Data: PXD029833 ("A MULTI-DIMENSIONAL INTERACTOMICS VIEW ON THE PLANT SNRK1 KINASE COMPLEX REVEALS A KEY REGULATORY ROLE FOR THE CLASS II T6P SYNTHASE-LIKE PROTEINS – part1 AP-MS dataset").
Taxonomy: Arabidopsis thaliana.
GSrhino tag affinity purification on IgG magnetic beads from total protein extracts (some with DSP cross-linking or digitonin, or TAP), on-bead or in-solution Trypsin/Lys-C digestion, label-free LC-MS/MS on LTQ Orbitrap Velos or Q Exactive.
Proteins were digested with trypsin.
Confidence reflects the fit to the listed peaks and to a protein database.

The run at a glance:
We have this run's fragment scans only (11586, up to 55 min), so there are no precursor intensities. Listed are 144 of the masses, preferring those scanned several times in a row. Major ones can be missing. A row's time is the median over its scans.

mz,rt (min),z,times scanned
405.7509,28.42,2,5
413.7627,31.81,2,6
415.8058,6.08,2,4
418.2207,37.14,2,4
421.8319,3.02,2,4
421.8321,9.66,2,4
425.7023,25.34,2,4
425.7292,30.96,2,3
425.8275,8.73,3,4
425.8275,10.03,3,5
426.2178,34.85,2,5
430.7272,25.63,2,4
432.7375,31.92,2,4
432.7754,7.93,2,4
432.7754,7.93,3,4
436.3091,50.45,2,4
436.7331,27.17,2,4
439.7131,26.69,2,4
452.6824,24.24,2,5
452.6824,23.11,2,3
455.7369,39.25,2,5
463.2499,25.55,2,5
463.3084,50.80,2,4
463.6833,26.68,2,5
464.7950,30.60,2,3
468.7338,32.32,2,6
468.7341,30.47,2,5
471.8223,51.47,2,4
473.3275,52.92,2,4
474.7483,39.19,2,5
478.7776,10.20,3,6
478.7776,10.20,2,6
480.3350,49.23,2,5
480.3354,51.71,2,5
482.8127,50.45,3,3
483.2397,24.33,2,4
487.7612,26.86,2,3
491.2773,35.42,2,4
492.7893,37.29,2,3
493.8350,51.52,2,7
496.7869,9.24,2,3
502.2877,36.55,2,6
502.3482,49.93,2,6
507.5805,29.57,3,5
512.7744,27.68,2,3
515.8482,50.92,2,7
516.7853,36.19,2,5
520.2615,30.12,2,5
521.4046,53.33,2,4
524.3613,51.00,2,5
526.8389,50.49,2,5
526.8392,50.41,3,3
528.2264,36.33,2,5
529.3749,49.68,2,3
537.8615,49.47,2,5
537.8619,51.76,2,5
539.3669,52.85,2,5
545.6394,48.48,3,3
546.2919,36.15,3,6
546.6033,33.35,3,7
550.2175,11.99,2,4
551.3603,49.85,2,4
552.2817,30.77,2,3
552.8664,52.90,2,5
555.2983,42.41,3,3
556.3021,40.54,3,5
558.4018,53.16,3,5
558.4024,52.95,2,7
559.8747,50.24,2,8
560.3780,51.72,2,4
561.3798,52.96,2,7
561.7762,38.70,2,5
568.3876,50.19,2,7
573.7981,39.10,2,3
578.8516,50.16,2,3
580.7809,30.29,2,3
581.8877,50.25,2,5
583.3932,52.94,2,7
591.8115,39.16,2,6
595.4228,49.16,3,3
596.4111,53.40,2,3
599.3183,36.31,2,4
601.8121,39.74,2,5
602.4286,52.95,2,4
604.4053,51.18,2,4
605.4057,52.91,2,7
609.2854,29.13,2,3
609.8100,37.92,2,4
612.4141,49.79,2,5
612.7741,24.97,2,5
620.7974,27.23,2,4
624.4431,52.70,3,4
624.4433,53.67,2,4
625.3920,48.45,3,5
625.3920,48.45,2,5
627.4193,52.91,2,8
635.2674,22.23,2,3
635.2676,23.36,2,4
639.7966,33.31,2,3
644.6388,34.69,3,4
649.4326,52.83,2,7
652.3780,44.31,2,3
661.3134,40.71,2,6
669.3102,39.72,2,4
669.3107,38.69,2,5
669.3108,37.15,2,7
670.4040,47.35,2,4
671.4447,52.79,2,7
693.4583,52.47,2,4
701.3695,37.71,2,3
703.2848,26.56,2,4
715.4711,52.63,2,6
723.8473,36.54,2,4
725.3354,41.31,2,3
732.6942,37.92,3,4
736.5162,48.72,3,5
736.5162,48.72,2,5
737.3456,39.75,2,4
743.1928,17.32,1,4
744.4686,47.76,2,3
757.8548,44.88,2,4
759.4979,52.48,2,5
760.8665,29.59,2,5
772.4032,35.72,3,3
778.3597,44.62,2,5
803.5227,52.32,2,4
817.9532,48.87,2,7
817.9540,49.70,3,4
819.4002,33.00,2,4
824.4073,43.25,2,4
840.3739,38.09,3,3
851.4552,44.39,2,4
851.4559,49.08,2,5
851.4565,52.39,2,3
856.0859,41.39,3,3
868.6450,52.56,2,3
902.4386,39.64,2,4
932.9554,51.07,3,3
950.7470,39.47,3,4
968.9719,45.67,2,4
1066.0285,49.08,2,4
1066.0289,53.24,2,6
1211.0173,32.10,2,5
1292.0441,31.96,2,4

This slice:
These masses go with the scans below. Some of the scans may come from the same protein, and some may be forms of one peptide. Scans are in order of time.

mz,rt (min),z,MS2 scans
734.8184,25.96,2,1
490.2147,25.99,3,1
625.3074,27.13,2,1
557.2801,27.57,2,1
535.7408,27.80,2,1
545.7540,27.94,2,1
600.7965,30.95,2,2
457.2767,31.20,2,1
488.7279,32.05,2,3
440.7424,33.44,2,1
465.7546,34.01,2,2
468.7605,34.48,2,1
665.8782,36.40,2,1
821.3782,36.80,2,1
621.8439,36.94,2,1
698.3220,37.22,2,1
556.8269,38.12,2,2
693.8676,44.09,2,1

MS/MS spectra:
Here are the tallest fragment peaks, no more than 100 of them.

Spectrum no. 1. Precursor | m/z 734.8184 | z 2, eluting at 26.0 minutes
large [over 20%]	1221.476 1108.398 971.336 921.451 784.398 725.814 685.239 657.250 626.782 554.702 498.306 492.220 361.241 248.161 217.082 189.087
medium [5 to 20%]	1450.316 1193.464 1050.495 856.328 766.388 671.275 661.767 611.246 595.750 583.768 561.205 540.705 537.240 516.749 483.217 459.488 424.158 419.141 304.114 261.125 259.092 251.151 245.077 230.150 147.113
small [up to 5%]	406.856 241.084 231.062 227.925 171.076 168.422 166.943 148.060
Fragment matches:
147.113	y1+
189.087	a2+
217.082	b2+
230.150	y2-H2O+
245.077	internal DE
248.161	y2+
251.151	internal HL
304.114	b3+
361.241	y3+
419.141	b4+
424.158	internal HGND
498.306	y4+
516.749	y9-H2O++
554.702	b10++
611.246	b11++
626.782	y11++
657.250	a6+
661.767	b12++
685.239	b6+
725.814	precursor-H2O++
766.388	y7-H2O+
784.398	y7+
921.451	y8+
971.336	b9+
1050.495	y9+
1108.398	b10+
1221.476	b11+
Hits: {"SESDEHGNDHLTK": "confident, 99%"}
From: Midasin (MDN1, A0A1P8AUY4)

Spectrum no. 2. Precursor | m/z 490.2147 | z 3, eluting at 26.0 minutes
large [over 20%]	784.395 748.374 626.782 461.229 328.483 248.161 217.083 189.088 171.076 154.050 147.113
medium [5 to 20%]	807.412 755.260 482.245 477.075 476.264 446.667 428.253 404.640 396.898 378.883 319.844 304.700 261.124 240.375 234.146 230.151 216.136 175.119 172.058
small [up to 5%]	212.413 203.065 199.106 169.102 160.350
The same neutral mass as scan 1, at another charge and at about the same time. Recurring here: that scan's b2+, y1+, y2+, y7+ and y11++.
Fragment matches:
147.113	y1+
189.088	a2+
203.065	internal SD
217.083	b2+
230.151	y2-H2O+
248.161	y2+
461.229	y8++
626.782	y11++
784.395	y7+
Hits: {"SESDEHGNDHLTK": "probable, 90%"}
From: Midasin (MDN1, A0A1P8AUY4)

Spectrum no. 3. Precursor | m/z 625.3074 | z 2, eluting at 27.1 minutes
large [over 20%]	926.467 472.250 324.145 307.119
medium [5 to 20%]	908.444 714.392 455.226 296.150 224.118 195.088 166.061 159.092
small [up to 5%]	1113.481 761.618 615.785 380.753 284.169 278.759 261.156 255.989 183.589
Fragment matches:
159.092	imm. W
261.156	y2+
296.150	a2+
324.145	b2+
455.226	y4-NH3+
472.250	y4+
714.392	y6+
926.467	y8+
Hits: {"WHPDKNPNNK": "probable, 90%"}
From: hypothetical protein (At4g28480, A0A178V4Q1)

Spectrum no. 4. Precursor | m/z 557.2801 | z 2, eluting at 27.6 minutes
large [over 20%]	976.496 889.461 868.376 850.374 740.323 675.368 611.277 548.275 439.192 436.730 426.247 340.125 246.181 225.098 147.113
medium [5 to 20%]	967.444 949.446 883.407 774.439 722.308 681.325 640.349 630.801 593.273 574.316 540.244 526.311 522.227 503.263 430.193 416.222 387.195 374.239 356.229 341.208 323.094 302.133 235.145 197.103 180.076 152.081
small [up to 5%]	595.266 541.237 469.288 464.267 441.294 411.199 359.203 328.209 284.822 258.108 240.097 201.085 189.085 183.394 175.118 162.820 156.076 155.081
Fragment matches:
147.113	y1+
197.103	a2+
201.085	internal AE
225.098	b2+
240.097	internal EQ-H2O
246.181	y2+
258.108	internal EQ
302.133	internal SDV
340.125	b3+
356.229	y3-H2O+
374.239	y3+
411.199	a4+
430.193	internal TAEQ
439.192	b4+
522.227	b5-H2O+
540.244	b5+
548.275	precursor-H2O++
574.316	y5+
593.273	b6-H2O+
611.277	b6+
675.368	y6+
722.308	b7-H2O+
740.323	b7+
774.439	y7+
850.374	b8-H2O+
868.376	b8+
889.461	y8+
949.446	b9-H2O+
967.444	b9+
976.496	y9+
Hits: {"HSDVTAEQVK": "confident, 99%"}
From: Midasin (MDN1, A0A1P8AUY4)

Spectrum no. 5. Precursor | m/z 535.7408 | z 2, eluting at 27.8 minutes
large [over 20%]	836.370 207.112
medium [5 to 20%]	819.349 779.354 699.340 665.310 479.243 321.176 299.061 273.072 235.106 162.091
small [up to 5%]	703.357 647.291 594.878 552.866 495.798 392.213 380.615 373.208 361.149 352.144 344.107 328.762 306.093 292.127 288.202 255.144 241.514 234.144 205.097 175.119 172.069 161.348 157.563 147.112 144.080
Fragment matches:
147.112	y1+
172.069	internal GN
205.097	internal FG
207.112	a2+
234.144	y2+
235.106	b2+
292.127	b3+
321.176	y3+
392.213	y4+
479.243	y5+
647.291	y7-H2O+
665.310	y7+
779.354	y8+
819.349	y9-NH3+
836.370	y9+
Hits: {"SFGNEGSASSK": "confident, 99%"}
From: Transcription factor bHLH122 (BHLH122, Q9C690)

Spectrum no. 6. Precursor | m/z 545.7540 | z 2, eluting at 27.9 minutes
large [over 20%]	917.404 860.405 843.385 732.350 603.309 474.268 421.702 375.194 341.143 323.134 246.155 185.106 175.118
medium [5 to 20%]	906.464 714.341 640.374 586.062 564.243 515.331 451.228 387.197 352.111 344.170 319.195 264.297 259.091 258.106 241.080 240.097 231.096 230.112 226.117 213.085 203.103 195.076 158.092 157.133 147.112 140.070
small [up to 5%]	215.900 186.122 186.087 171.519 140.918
Fragment matches:
158.092	y1-NH3+
175.118	y1+
203.103	a2+
213.085	b2-H2O+
230.112	internal TQ
231.096	b2+
240.097	internal QE-H2O
241.080	internal EE-H2O
246.155	y2+
258.106	internal QE
259.091	internal EE
341.143	b3-H2O+
375.194	y3+
421.702	y7-H2O++
474.268	y4+
603.309	y5+
714.341	y6-H2O+
732.350	y6+
843.385	y7-NH3+
860.405	y7+
Hits: {"ETQEEVEAR": "confident, 99%"}
From: Serine/threonine-protein kinase TIO (TIO, Q2QAV0)

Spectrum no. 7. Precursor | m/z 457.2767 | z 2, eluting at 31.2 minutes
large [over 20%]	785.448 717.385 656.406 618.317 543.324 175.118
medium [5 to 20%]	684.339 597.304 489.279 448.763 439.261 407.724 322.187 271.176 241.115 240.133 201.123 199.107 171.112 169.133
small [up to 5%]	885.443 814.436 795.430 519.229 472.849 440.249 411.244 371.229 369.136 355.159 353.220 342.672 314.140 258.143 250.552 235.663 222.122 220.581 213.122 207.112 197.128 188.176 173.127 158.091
Fragment matches:
158.091	y1-NH3+
173.127	internal LS-CO
175.118	y1+
201.123	internal LS
240.133	b2-H2O+
241.115	b2-NH3+
258.143	b2+
271.176	y2-NH3+
353.220	b3-H2O+
371.229	b3+
439.261	y4-NH3+
440.249	b4-H2O+
448.763	precursor-NH3++
543.324	y5+
656.406	y6+
785.448	y7+
Hits: {"KELSPALR": "confident, 99%"}
From: Midasin (MDN1, A0A1P8AUY4)
Likely interfering peptide: TPVENSLR (2+, m/z 458.25): b2+ 199.107, y4+ 489.279, y5+ 618.317, y6+ 717.385, y7+ 814.436

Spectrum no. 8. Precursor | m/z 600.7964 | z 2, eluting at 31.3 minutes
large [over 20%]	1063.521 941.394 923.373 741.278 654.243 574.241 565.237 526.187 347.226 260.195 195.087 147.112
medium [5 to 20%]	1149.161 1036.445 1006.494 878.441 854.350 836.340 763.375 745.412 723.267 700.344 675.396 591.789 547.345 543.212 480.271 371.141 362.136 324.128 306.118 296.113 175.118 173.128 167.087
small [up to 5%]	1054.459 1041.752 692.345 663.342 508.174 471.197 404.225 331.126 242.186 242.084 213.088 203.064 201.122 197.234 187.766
Fragment matches:
147.112	y1+
173.128	internal SL-CO
195.087	b2+
201.122	internal SL
203.064	internal SD
242.186	y2-H2O+
260.195	y2+
306.118	b3-H2O+
324.128	b3+
331.126	internal SDQ
347.226	y3+
362.136	b7-H2O++
371.141	b7++
471.197	b9++
508.174	b5-H2O+
526.187	b5+
547.345	y5+
591.789	precursor-H2O++
654.243	b6+
675.396	y6+
723.267	b7-H2O+
741.278	b7+
836.340	b8-H2O+
854.350	b8+
923.373	b9-H2O+
941.394	b9+
1006.494	y9+
1054.459	b10+
1063.521	y10+
Hits: {"HGESDQSLSLK": "confident, 99%"}
From: Transcription factor KUA1 (KUA1, Q9LVS0)

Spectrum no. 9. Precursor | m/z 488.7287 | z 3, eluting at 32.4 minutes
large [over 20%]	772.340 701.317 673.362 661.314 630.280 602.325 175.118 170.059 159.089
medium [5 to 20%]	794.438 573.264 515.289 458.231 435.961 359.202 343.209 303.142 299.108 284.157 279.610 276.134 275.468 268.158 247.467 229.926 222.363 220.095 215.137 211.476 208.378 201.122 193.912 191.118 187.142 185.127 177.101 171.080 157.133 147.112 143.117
Fragment matches: none
Hits: no confident match

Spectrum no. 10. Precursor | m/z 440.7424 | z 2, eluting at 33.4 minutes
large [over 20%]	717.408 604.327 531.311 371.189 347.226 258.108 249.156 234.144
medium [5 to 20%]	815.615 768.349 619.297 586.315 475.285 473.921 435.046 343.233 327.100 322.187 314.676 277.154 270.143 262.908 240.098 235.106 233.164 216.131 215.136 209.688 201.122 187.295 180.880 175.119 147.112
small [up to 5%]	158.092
Fragment matches:
147.112	y1+
201.122	internal IS
216.131	y2-H2O+
234.144	y2+
240.098	internal EQ-H2O
249.156	a2+
258.108	internal EQ
277.154	b2+
347.226	y3+
371.189	internal LEQ
475.285	y4+
586.315	y5-H2O+
604.327	y5+
717.408	y6+
Hits: {"YLEQISK": "confident, 99%"}
From: Midasin (MDN1, A0A1P8AUY4)

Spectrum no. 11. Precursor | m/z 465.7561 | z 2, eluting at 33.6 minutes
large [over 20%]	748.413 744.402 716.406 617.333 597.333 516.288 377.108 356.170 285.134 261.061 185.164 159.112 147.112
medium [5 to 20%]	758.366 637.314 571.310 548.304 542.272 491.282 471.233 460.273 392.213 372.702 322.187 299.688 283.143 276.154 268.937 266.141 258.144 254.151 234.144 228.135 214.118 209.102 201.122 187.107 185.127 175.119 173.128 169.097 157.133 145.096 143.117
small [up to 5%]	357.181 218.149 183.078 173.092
Fragment matches:
147.112	y1+
159.112	a2+
169.097	b2-H2O+
187.107	b2+
258.144	y2-H2O+
276.154	y2+
322.187	internal HAI
356.170	internal FHA
372.702	y6++
460.273	y4+
471.233	b4+
542.272	b5+
597.333	y5+
744.402	y6+
Hits: {"SVFHAIEK": "confident, 99%"}
From: Midasin (MDN1, A0A1P8AUY4)

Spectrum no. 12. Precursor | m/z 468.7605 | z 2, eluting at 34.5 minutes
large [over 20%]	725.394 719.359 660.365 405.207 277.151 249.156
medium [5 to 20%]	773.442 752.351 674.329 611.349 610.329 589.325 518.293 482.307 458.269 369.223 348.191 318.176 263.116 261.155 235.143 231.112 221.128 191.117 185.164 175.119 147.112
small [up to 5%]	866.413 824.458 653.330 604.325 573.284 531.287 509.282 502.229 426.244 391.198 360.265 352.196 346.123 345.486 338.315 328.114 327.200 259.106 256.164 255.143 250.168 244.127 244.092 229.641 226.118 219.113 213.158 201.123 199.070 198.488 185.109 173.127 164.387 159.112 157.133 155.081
Fragment matches:
147.112	y1+
173.127	internal IS-CO
201.123	internal IS
244.127	y2-NH3+
249.156	a2+
256.164	internal LAA
261.155	y2+
277.151	b2+
318.176	y3+
348.191	b3+
405.207	y4+
518.293	y5+
589.325	y6+
660.365	y7+
773.442	y8+
Hits: {"YLAAISGNK": "confident, 99%"}
From: Midasin (MDN1, A0A1P8AUY4)

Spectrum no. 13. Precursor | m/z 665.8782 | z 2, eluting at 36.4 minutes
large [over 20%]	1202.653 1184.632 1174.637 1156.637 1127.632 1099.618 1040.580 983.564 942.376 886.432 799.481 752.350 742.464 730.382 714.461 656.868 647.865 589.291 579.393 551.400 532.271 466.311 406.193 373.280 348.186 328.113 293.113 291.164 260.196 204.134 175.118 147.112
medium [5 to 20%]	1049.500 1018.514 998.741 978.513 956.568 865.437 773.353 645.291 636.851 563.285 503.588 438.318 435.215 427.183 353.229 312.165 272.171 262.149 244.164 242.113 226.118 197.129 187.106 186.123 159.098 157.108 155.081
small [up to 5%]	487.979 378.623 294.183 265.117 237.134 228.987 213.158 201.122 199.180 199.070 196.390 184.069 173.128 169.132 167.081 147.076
Fragment matches:
147.112	y1+
155.081	internal GP
169.132	internal PV-CO
186.123	y2-H2O+
187.106	y2-NH3+
197.129	internal PV
204.134	y2+
213.158	internal VL
237.134	b2-NH3+
242.113	internal GPS
291.164	y3+
348.186	y4+
353.229	b3+
435.215	y5+
438.318	a4+
466.311	b4+
532.271	y6+
551.400	a5+
579.393	b5+
589.291	y7+
656.868	precursor-H2O++
714.461	a6+
742.464	b6+
752.350	y8+
799.481	b7+
865.437	y9+
978.513	y10+
983.564	b9+
1040.580	b10+
1099.618	a11+
1127.632	b11+
1156.637	y12-H2O+
1174.637	y12+
1184.632	b12+
Hits: {"RPVLLYGPSGSGK": "confident, 99%"}
From: Midasin (MDN1, A0A1P8AUY4)

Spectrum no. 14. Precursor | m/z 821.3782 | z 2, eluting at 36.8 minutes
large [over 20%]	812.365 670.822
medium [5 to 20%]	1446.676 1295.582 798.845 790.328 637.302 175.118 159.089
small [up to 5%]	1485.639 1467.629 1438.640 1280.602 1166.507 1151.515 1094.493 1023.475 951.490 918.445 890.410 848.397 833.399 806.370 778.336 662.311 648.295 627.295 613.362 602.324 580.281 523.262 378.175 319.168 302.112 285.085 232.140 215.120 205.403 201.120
Fragment matches: none
Hits: unidentified

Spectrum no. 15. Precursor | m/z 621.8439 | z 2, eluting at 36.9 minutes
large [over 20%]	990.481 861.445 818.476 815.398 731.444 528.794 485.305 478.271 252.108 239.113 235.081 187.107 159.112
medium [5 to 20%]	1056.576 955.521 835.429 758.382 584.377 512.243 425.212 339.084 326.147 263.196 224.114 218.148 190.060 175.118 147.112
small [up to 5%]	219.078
Fragment matches:
147.112	y1+
159.112	a2+
187.107	b2+
218.148	y2+
239.113	internal TH
326.147	internal THS
425.212	b4+
478.271	y9++
485.305	y5+
512.243	b5+
528.794	y10++
584.377	y6+
731.444	y7+
758.382	b7+
815.398	b8+
818.476	y8+
955.521	y9+
1056.576	y10+
Hits: {"SVTHSFVGPLAK": "confident, 99%"}
From: Midasin (MDN1, A0A1P8AUY4)

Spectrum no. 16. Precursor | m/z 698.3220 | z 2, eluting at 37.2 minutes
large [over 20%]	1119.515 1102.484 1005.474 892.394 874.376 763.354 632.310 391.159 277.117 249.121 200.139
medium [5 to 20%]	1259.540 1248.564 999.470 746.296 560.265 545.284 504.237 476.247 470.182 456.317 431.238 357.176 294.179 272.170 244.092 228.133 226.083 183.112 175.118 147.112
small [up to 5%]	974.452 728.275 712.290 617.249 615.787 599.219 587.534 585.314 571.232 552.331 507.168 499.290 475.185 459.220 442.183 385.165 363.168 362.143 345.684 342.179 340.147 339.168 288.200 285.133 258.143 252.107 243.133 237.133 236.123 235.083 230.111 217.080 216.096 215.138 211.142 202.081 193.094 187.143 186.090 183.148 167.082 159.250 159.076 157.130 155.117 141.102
Fragment matches:
147.112	y1+
200.139	internal NI-CO
202.081	internal SN
215.138	internal IE-CO
216.096	internal EN-CO
228.133	internal NI
243.133	internal IE
244.092	internal EN
249.121	a2+
252.107	internal NH
277.117	b2+
285.133	internal HF
294.179	y2+
357.176	internal ENI
363.168	a3+
391.159	b3+
431.238	y3+
470.182	internal MSNH
476.247	a4+
504.237	b4+
545.284	y4+
560.265	y9++
615.787	y10-H2O++
632.310	y5+
763.354	y6+
874.376	y7-H2O+
892.394	y7+
1005.474	y8+
1102.484	y9-NH3+
1119.515	y9+
1248.564	y10+
Hits: {"FENIEMSNHFK": "confident, 99%"}
From: Midasin (MDN1, A0A1P8AUY4)

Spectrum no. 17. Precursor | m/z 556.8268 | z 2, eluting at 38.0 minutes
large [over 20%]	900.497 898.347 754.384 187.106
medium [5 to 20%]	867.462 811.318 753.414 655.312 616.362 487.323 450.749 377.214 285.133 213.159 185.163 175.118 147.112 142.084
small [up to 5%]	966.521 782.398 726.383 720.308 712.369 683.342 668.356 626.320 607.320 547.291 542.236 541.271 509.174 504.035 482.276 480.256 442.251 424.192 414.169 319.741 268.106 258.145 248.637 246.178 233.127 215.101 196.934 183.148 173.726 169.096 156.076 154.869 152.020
Fragment matches:
147.112	y1+
185.163	a2+
213.159	b2+
246.178	y2+
377.214	y7++
450.749	y8++
487.323	y5+
616.362	y6+
626.320	b5+
683.342	b6+
726.383	a7+
753.414	y7+
754.384	b7+
867.462	b8+
900.497	y8+
966.521	b9+
Hits: {"LVFHEGALVK": "confident, 99%"}
From: Midasin (MDN1, A0A1P8AUY4)

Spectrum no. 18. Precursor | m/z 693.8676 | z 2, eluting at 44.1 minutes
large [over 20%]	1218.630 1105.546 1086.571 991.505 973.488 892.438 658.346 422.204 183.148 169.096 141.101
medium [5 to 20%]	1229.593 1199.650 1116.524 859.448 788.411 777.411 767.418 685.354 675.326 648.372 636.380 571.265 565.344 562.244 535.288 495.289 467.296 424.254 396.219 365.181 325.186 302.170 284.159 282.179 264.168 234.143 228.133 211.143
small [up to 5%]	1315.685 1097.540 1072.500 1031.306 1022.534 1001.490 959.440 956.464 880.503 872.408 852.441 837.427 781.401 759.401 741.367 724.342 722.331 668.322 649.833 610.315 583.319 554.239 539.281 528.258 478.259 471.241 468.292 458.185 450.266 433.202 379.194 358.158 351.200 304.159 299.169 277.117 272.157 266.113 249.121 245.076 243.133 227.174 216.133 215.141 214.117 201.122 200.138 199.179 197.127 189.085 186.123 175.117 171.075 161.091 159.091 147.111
Fragment matches:
141.101	a2+
147.111	y1+
169.096	b2+
183.148	internal PI-CO
186.123	internal NV-CO
199.179	internal LL-CO
200.138	internal IN-CO
211.143	internal PI
214.117	internal NV
216.133	y2-H2O+
227.174	internal LL
228.133	internal IN
234.143	y2+
243.133	internal EL
245.076	internal DE
264.168	b3-H2O+
282.179	b3+
325.186	internal PIN
358.158	internal DEL
365.181	y3+
379.194	b4-NH3+
396.219	b4+
422.204	y4+
424.254	internal PINV
458.185	internal NVDE
467.296	a5+
471.241	internal DELL
478.259	b5-NH3+
495.289	b5+
535.288	y5+
539.281	internal PINVD
610.315	b6+
648.372	y6+
649.833	y12-NH3++
658.346	y12++
668.322	internal PINVDE
685.354	precursor-NH3++
722.331	b7-NH3+
759.401	y7-H2O+
777.411	y7+
852.441	b8+
892.438	y8+
973.488	y9-H2O+
991.505	y9+
1105.546	y10+
1218.630	y11+
1315.685	y12+
Hits: {"APINVDELLGMSK": "confident, 99%"}
From: Transcription factor KUA1 (KUA1, Q9LVS0)

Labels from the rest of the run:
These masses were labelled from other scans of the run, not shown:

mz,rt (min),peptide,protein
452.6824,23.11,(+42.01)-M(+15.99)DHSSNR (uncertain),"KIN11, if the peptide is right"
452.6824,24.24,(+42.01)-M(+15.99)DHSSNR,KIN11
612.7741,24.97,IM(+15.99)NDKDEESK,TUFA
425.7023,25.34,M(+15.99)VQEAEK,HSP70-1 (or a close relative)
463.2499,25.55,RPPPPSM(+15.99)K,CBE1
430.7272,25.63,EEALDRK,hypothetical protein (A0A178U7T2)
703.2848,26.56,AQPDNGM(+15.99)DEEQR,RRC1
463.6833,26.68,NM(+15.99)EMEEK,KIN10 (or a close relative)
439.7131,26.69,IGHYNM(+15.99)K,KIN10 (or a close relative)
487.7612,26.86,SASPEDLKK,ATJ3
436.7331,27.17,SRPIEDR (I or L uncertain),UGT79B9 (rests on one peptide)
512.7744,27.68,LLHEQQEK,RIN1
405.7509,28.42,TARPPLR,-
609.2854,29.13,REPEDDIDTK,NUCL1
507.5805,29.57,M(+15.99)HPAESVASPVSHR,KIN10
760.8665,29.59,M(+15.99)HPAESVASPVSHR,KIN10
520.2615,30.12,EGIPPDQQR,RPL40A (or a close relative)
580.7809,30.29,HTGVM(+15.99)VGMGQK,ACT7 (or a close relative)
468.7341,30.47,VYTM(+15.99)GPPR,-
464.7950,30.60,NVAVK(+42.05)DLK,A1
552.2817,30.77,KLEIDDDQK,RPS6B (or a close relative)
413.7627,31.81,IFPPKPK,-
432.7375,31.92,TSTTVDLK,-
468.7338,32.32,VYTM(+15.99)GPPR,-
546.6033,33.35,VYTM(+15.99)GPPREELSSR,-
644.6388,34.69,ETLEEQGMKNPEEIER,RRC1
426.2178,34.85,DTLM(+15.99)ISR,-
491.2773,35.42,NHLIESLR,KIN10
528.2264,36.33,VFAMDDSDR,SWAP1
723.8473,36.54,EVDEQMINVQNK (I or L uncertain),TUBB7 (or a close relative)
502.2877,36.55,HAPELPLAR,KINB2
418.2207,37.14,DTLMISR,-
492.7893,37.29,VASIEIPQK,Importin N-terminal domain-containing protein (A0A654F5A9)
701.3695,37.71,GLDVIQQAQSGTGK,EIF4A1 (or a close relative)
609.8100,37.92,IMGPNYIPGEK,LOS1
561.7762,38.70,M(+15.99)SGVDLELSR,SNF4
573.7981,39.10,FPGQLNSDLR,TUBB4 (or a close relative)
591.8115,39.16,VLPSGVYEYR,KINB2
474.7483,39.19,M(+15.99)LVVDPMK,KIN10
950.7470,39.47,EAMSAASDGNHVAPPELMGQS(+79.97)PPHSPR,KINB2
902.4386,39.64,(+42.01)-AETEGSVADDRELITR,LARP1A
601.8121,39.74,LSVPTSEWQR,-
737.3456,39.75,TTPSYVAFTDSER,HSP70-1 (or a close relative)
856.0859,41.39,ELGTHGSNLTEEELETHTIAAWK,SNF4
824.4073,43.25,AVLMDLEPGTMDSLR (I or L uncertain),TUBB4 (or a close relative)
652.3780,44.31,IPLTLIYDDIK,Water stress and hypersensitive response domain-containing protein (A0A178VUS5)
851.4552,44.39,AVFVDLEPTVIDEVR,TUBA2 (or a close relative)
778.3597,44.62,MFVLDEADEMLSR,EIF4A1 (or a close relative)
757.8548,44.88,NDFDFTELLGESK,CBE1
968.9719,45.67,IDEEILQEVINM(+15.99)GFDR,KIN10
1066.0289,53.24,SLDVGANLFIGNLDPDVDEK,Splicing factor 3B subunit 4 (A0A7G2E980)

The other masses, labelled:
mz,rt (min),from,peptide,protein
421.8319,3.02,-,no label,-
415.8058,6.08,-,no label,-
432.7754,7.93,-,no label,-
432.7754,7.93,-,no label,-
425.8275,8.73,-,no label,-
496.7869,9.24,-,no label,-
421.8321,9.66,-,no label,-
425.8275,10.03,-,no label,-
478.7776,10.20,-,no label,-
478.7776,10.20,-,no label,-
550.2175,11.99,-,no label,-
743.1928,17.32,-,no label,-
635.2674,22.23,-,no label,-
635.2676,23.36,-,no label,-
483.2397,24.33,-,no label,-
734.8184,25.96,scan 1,SESDEHGNDHLTK,MDN1
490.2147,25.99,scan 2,SESDEHGNDHLTK,MDN1
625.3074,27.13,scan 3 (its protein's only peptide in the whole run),WHPDKNPNNK,hypothetical protein (A0A178V4Q1) (rests on one peptide)
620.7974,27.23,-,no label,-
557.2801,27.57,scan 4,HSDVTAEQVK,MDN1
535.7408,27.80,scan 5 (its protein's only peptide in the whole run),SFGNEGSASSK,BHLH122 (rests on one peptide)
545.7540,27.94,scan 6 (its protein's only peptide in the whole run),ETQEEVEAR,TIO (rests on one peptide)
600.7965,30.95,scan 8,HGESDQSLSLK,KUA1
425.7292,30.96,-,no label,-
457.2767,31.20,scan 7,KELSPALR,MDN1
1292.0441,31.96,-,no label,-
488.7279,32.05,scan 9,no label,-
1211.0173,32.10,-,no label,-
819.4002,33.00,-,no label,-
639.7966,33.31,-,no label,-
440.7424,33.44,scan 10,YLEQISK,MDN1
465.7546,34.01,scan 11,SVFHAIEK,MDN1
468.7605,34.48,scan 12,YLAAISGNK,MDN1
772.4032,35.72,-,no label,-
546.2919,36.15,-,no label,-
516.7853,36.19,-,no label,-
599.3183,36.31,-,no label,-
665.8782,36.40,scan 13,RPVLLYGPSGSGK,MDN1
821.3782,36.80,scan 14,no label,-
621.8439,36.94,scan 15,SVTHSFVGPLAK,MDN1
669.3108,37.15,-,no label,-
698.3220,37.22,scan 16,FENIEMSNHFK,MDN1
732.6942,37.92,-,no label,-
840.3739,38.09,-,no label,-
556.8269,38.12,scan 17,LVFHEGALVK,MDN1
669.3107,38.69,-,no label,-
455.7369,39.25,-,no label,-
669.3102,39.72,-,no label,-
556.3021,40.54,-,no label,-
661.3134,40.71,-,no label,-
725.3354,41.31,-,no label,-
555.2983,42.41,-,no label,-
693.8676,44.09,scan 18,APINVDELLGMSK,KUA1
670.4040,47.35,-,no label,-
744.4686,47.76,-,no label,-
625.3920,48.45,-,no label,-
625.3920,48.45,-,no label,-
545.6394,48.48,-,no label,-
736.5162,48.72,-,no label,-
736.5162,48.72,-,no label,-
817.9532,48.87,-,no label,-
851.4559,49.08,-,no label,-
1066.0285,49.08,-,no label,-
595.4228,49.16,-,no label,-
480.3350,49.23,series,"likely an ethoxylated polymer, in a series with steps of C2H4O",-
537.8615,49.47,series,"likely an ethoxylated polymer, in a series with steps of C2H4O",-
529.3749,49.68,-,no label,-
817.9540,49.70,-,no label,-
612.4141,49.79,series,"likely an ethoxylated polymer, in a series with steps of C2H4O",-
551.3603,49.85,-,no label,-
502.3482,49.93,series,"likely an ethoxylated polymer, in a series with steps of C2H4O",-
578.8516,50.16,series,"likely an ethoxylated polymer, in a series with steps of C2H4O",-
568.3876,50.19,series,"likely an ethoxylated polymer, in a series with steps of C2H4O",-
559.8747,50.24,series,"likely an ethoxylated polymer, in a series with steps of C2H4O",-
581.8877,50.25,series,"likely an ethoxylated polymer, in a series with steps of C2H4O",-
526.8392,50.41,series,"likely an ethoxylated polymer, in a series with steps of C2H4O",-
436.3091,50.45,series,"likely an ethoxylated polymer, in a series with steps of C2H4O",-
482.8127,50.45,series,"likely an ethoxylated polymer, in a series with steps of C2H4O",-
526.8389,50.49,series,"likely an ethoxylated polymer, in a series with steps of C2H4O",-
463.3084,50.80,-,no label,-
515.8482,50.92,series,"likely an ethoxylated polymer, in a series with steps of C2H4O",-
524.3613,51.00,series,"likely an ethoxylated polymer, in a series with steps of C2H4O",-
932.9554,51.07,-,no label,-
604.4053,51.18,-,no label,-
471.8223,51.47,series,"likely an ethoxylated polymer, in a series with steps of C2H4O",-
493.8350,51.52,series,"likely an ethoxylated polymer, in a series with steps of C2H4O",-
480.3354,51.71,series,"likely an ethoxylated polymer, in a series with steps of C2H4O",-
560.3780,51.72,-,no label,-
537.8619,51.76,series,"likely an ethoxylated polymer, in a series with steps of C2H4O",-
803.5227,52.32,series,"likely an ethoxylated polymer, in a series with steps of C2H4O",-
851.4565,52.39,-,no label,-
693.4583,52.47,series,"likely an ethoxylated polymer, in a series with steps of C2H4O",-
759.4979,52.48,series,"likely an ethoxylated polymer, in a series with steps of C2H4O",-
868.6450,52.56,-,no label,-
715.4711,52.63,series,"likely an ethoxylated polymer, in a series with steps of C2H4O",-
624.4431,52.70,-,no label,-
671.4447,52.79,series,"likely an ethoxylated polymer, in a series with steps of C2H4O",-
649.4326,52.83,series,"likely an ethoxylated polymer, in a series with steps of C2H4O",-
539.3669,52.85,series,"likely an ethoxylated polymer, in a series with steps of C2H4O",-
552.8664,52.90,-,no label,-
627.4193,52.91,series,"likely an ethoxylated polymer, in a series with steps of C2H4O",-
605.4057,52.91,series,"likely an ethoxylated polymer, in a series with steps of C2H4O",-
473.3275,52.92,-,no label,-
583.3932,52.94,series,"likely an ethoxylated polymer, in a series with steps of C2H4O",-
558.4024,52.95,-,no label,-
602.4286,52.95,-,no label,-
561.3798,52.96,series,"likely an ethoxylated polymer, in a series with steps of C2H4O",-
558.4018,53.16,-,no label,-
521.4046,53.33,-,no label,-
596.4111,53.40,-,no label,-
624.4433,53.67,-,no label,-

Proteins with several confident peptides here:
- Scans 1, 2, 4, 7, 10, 11, 12, 13, 15, 16 and 17: 10 peptides of Midasin (MDN1, A0A1P8AUY4). These scans cover residues 354-366, 1091-1099, 1126-1135, 1577-1584, 2232-2238, 2839-2851, 3144-3151, 3176-3187, 4094-4104 and 4169-4178 of its 5400 residues.
- Scans 8 and 18: 2 peptides of Transcription factor KUA1 (KUA1, Q9LVS0). These scans cover residues 304-316 and 325-335 of its 365 residues.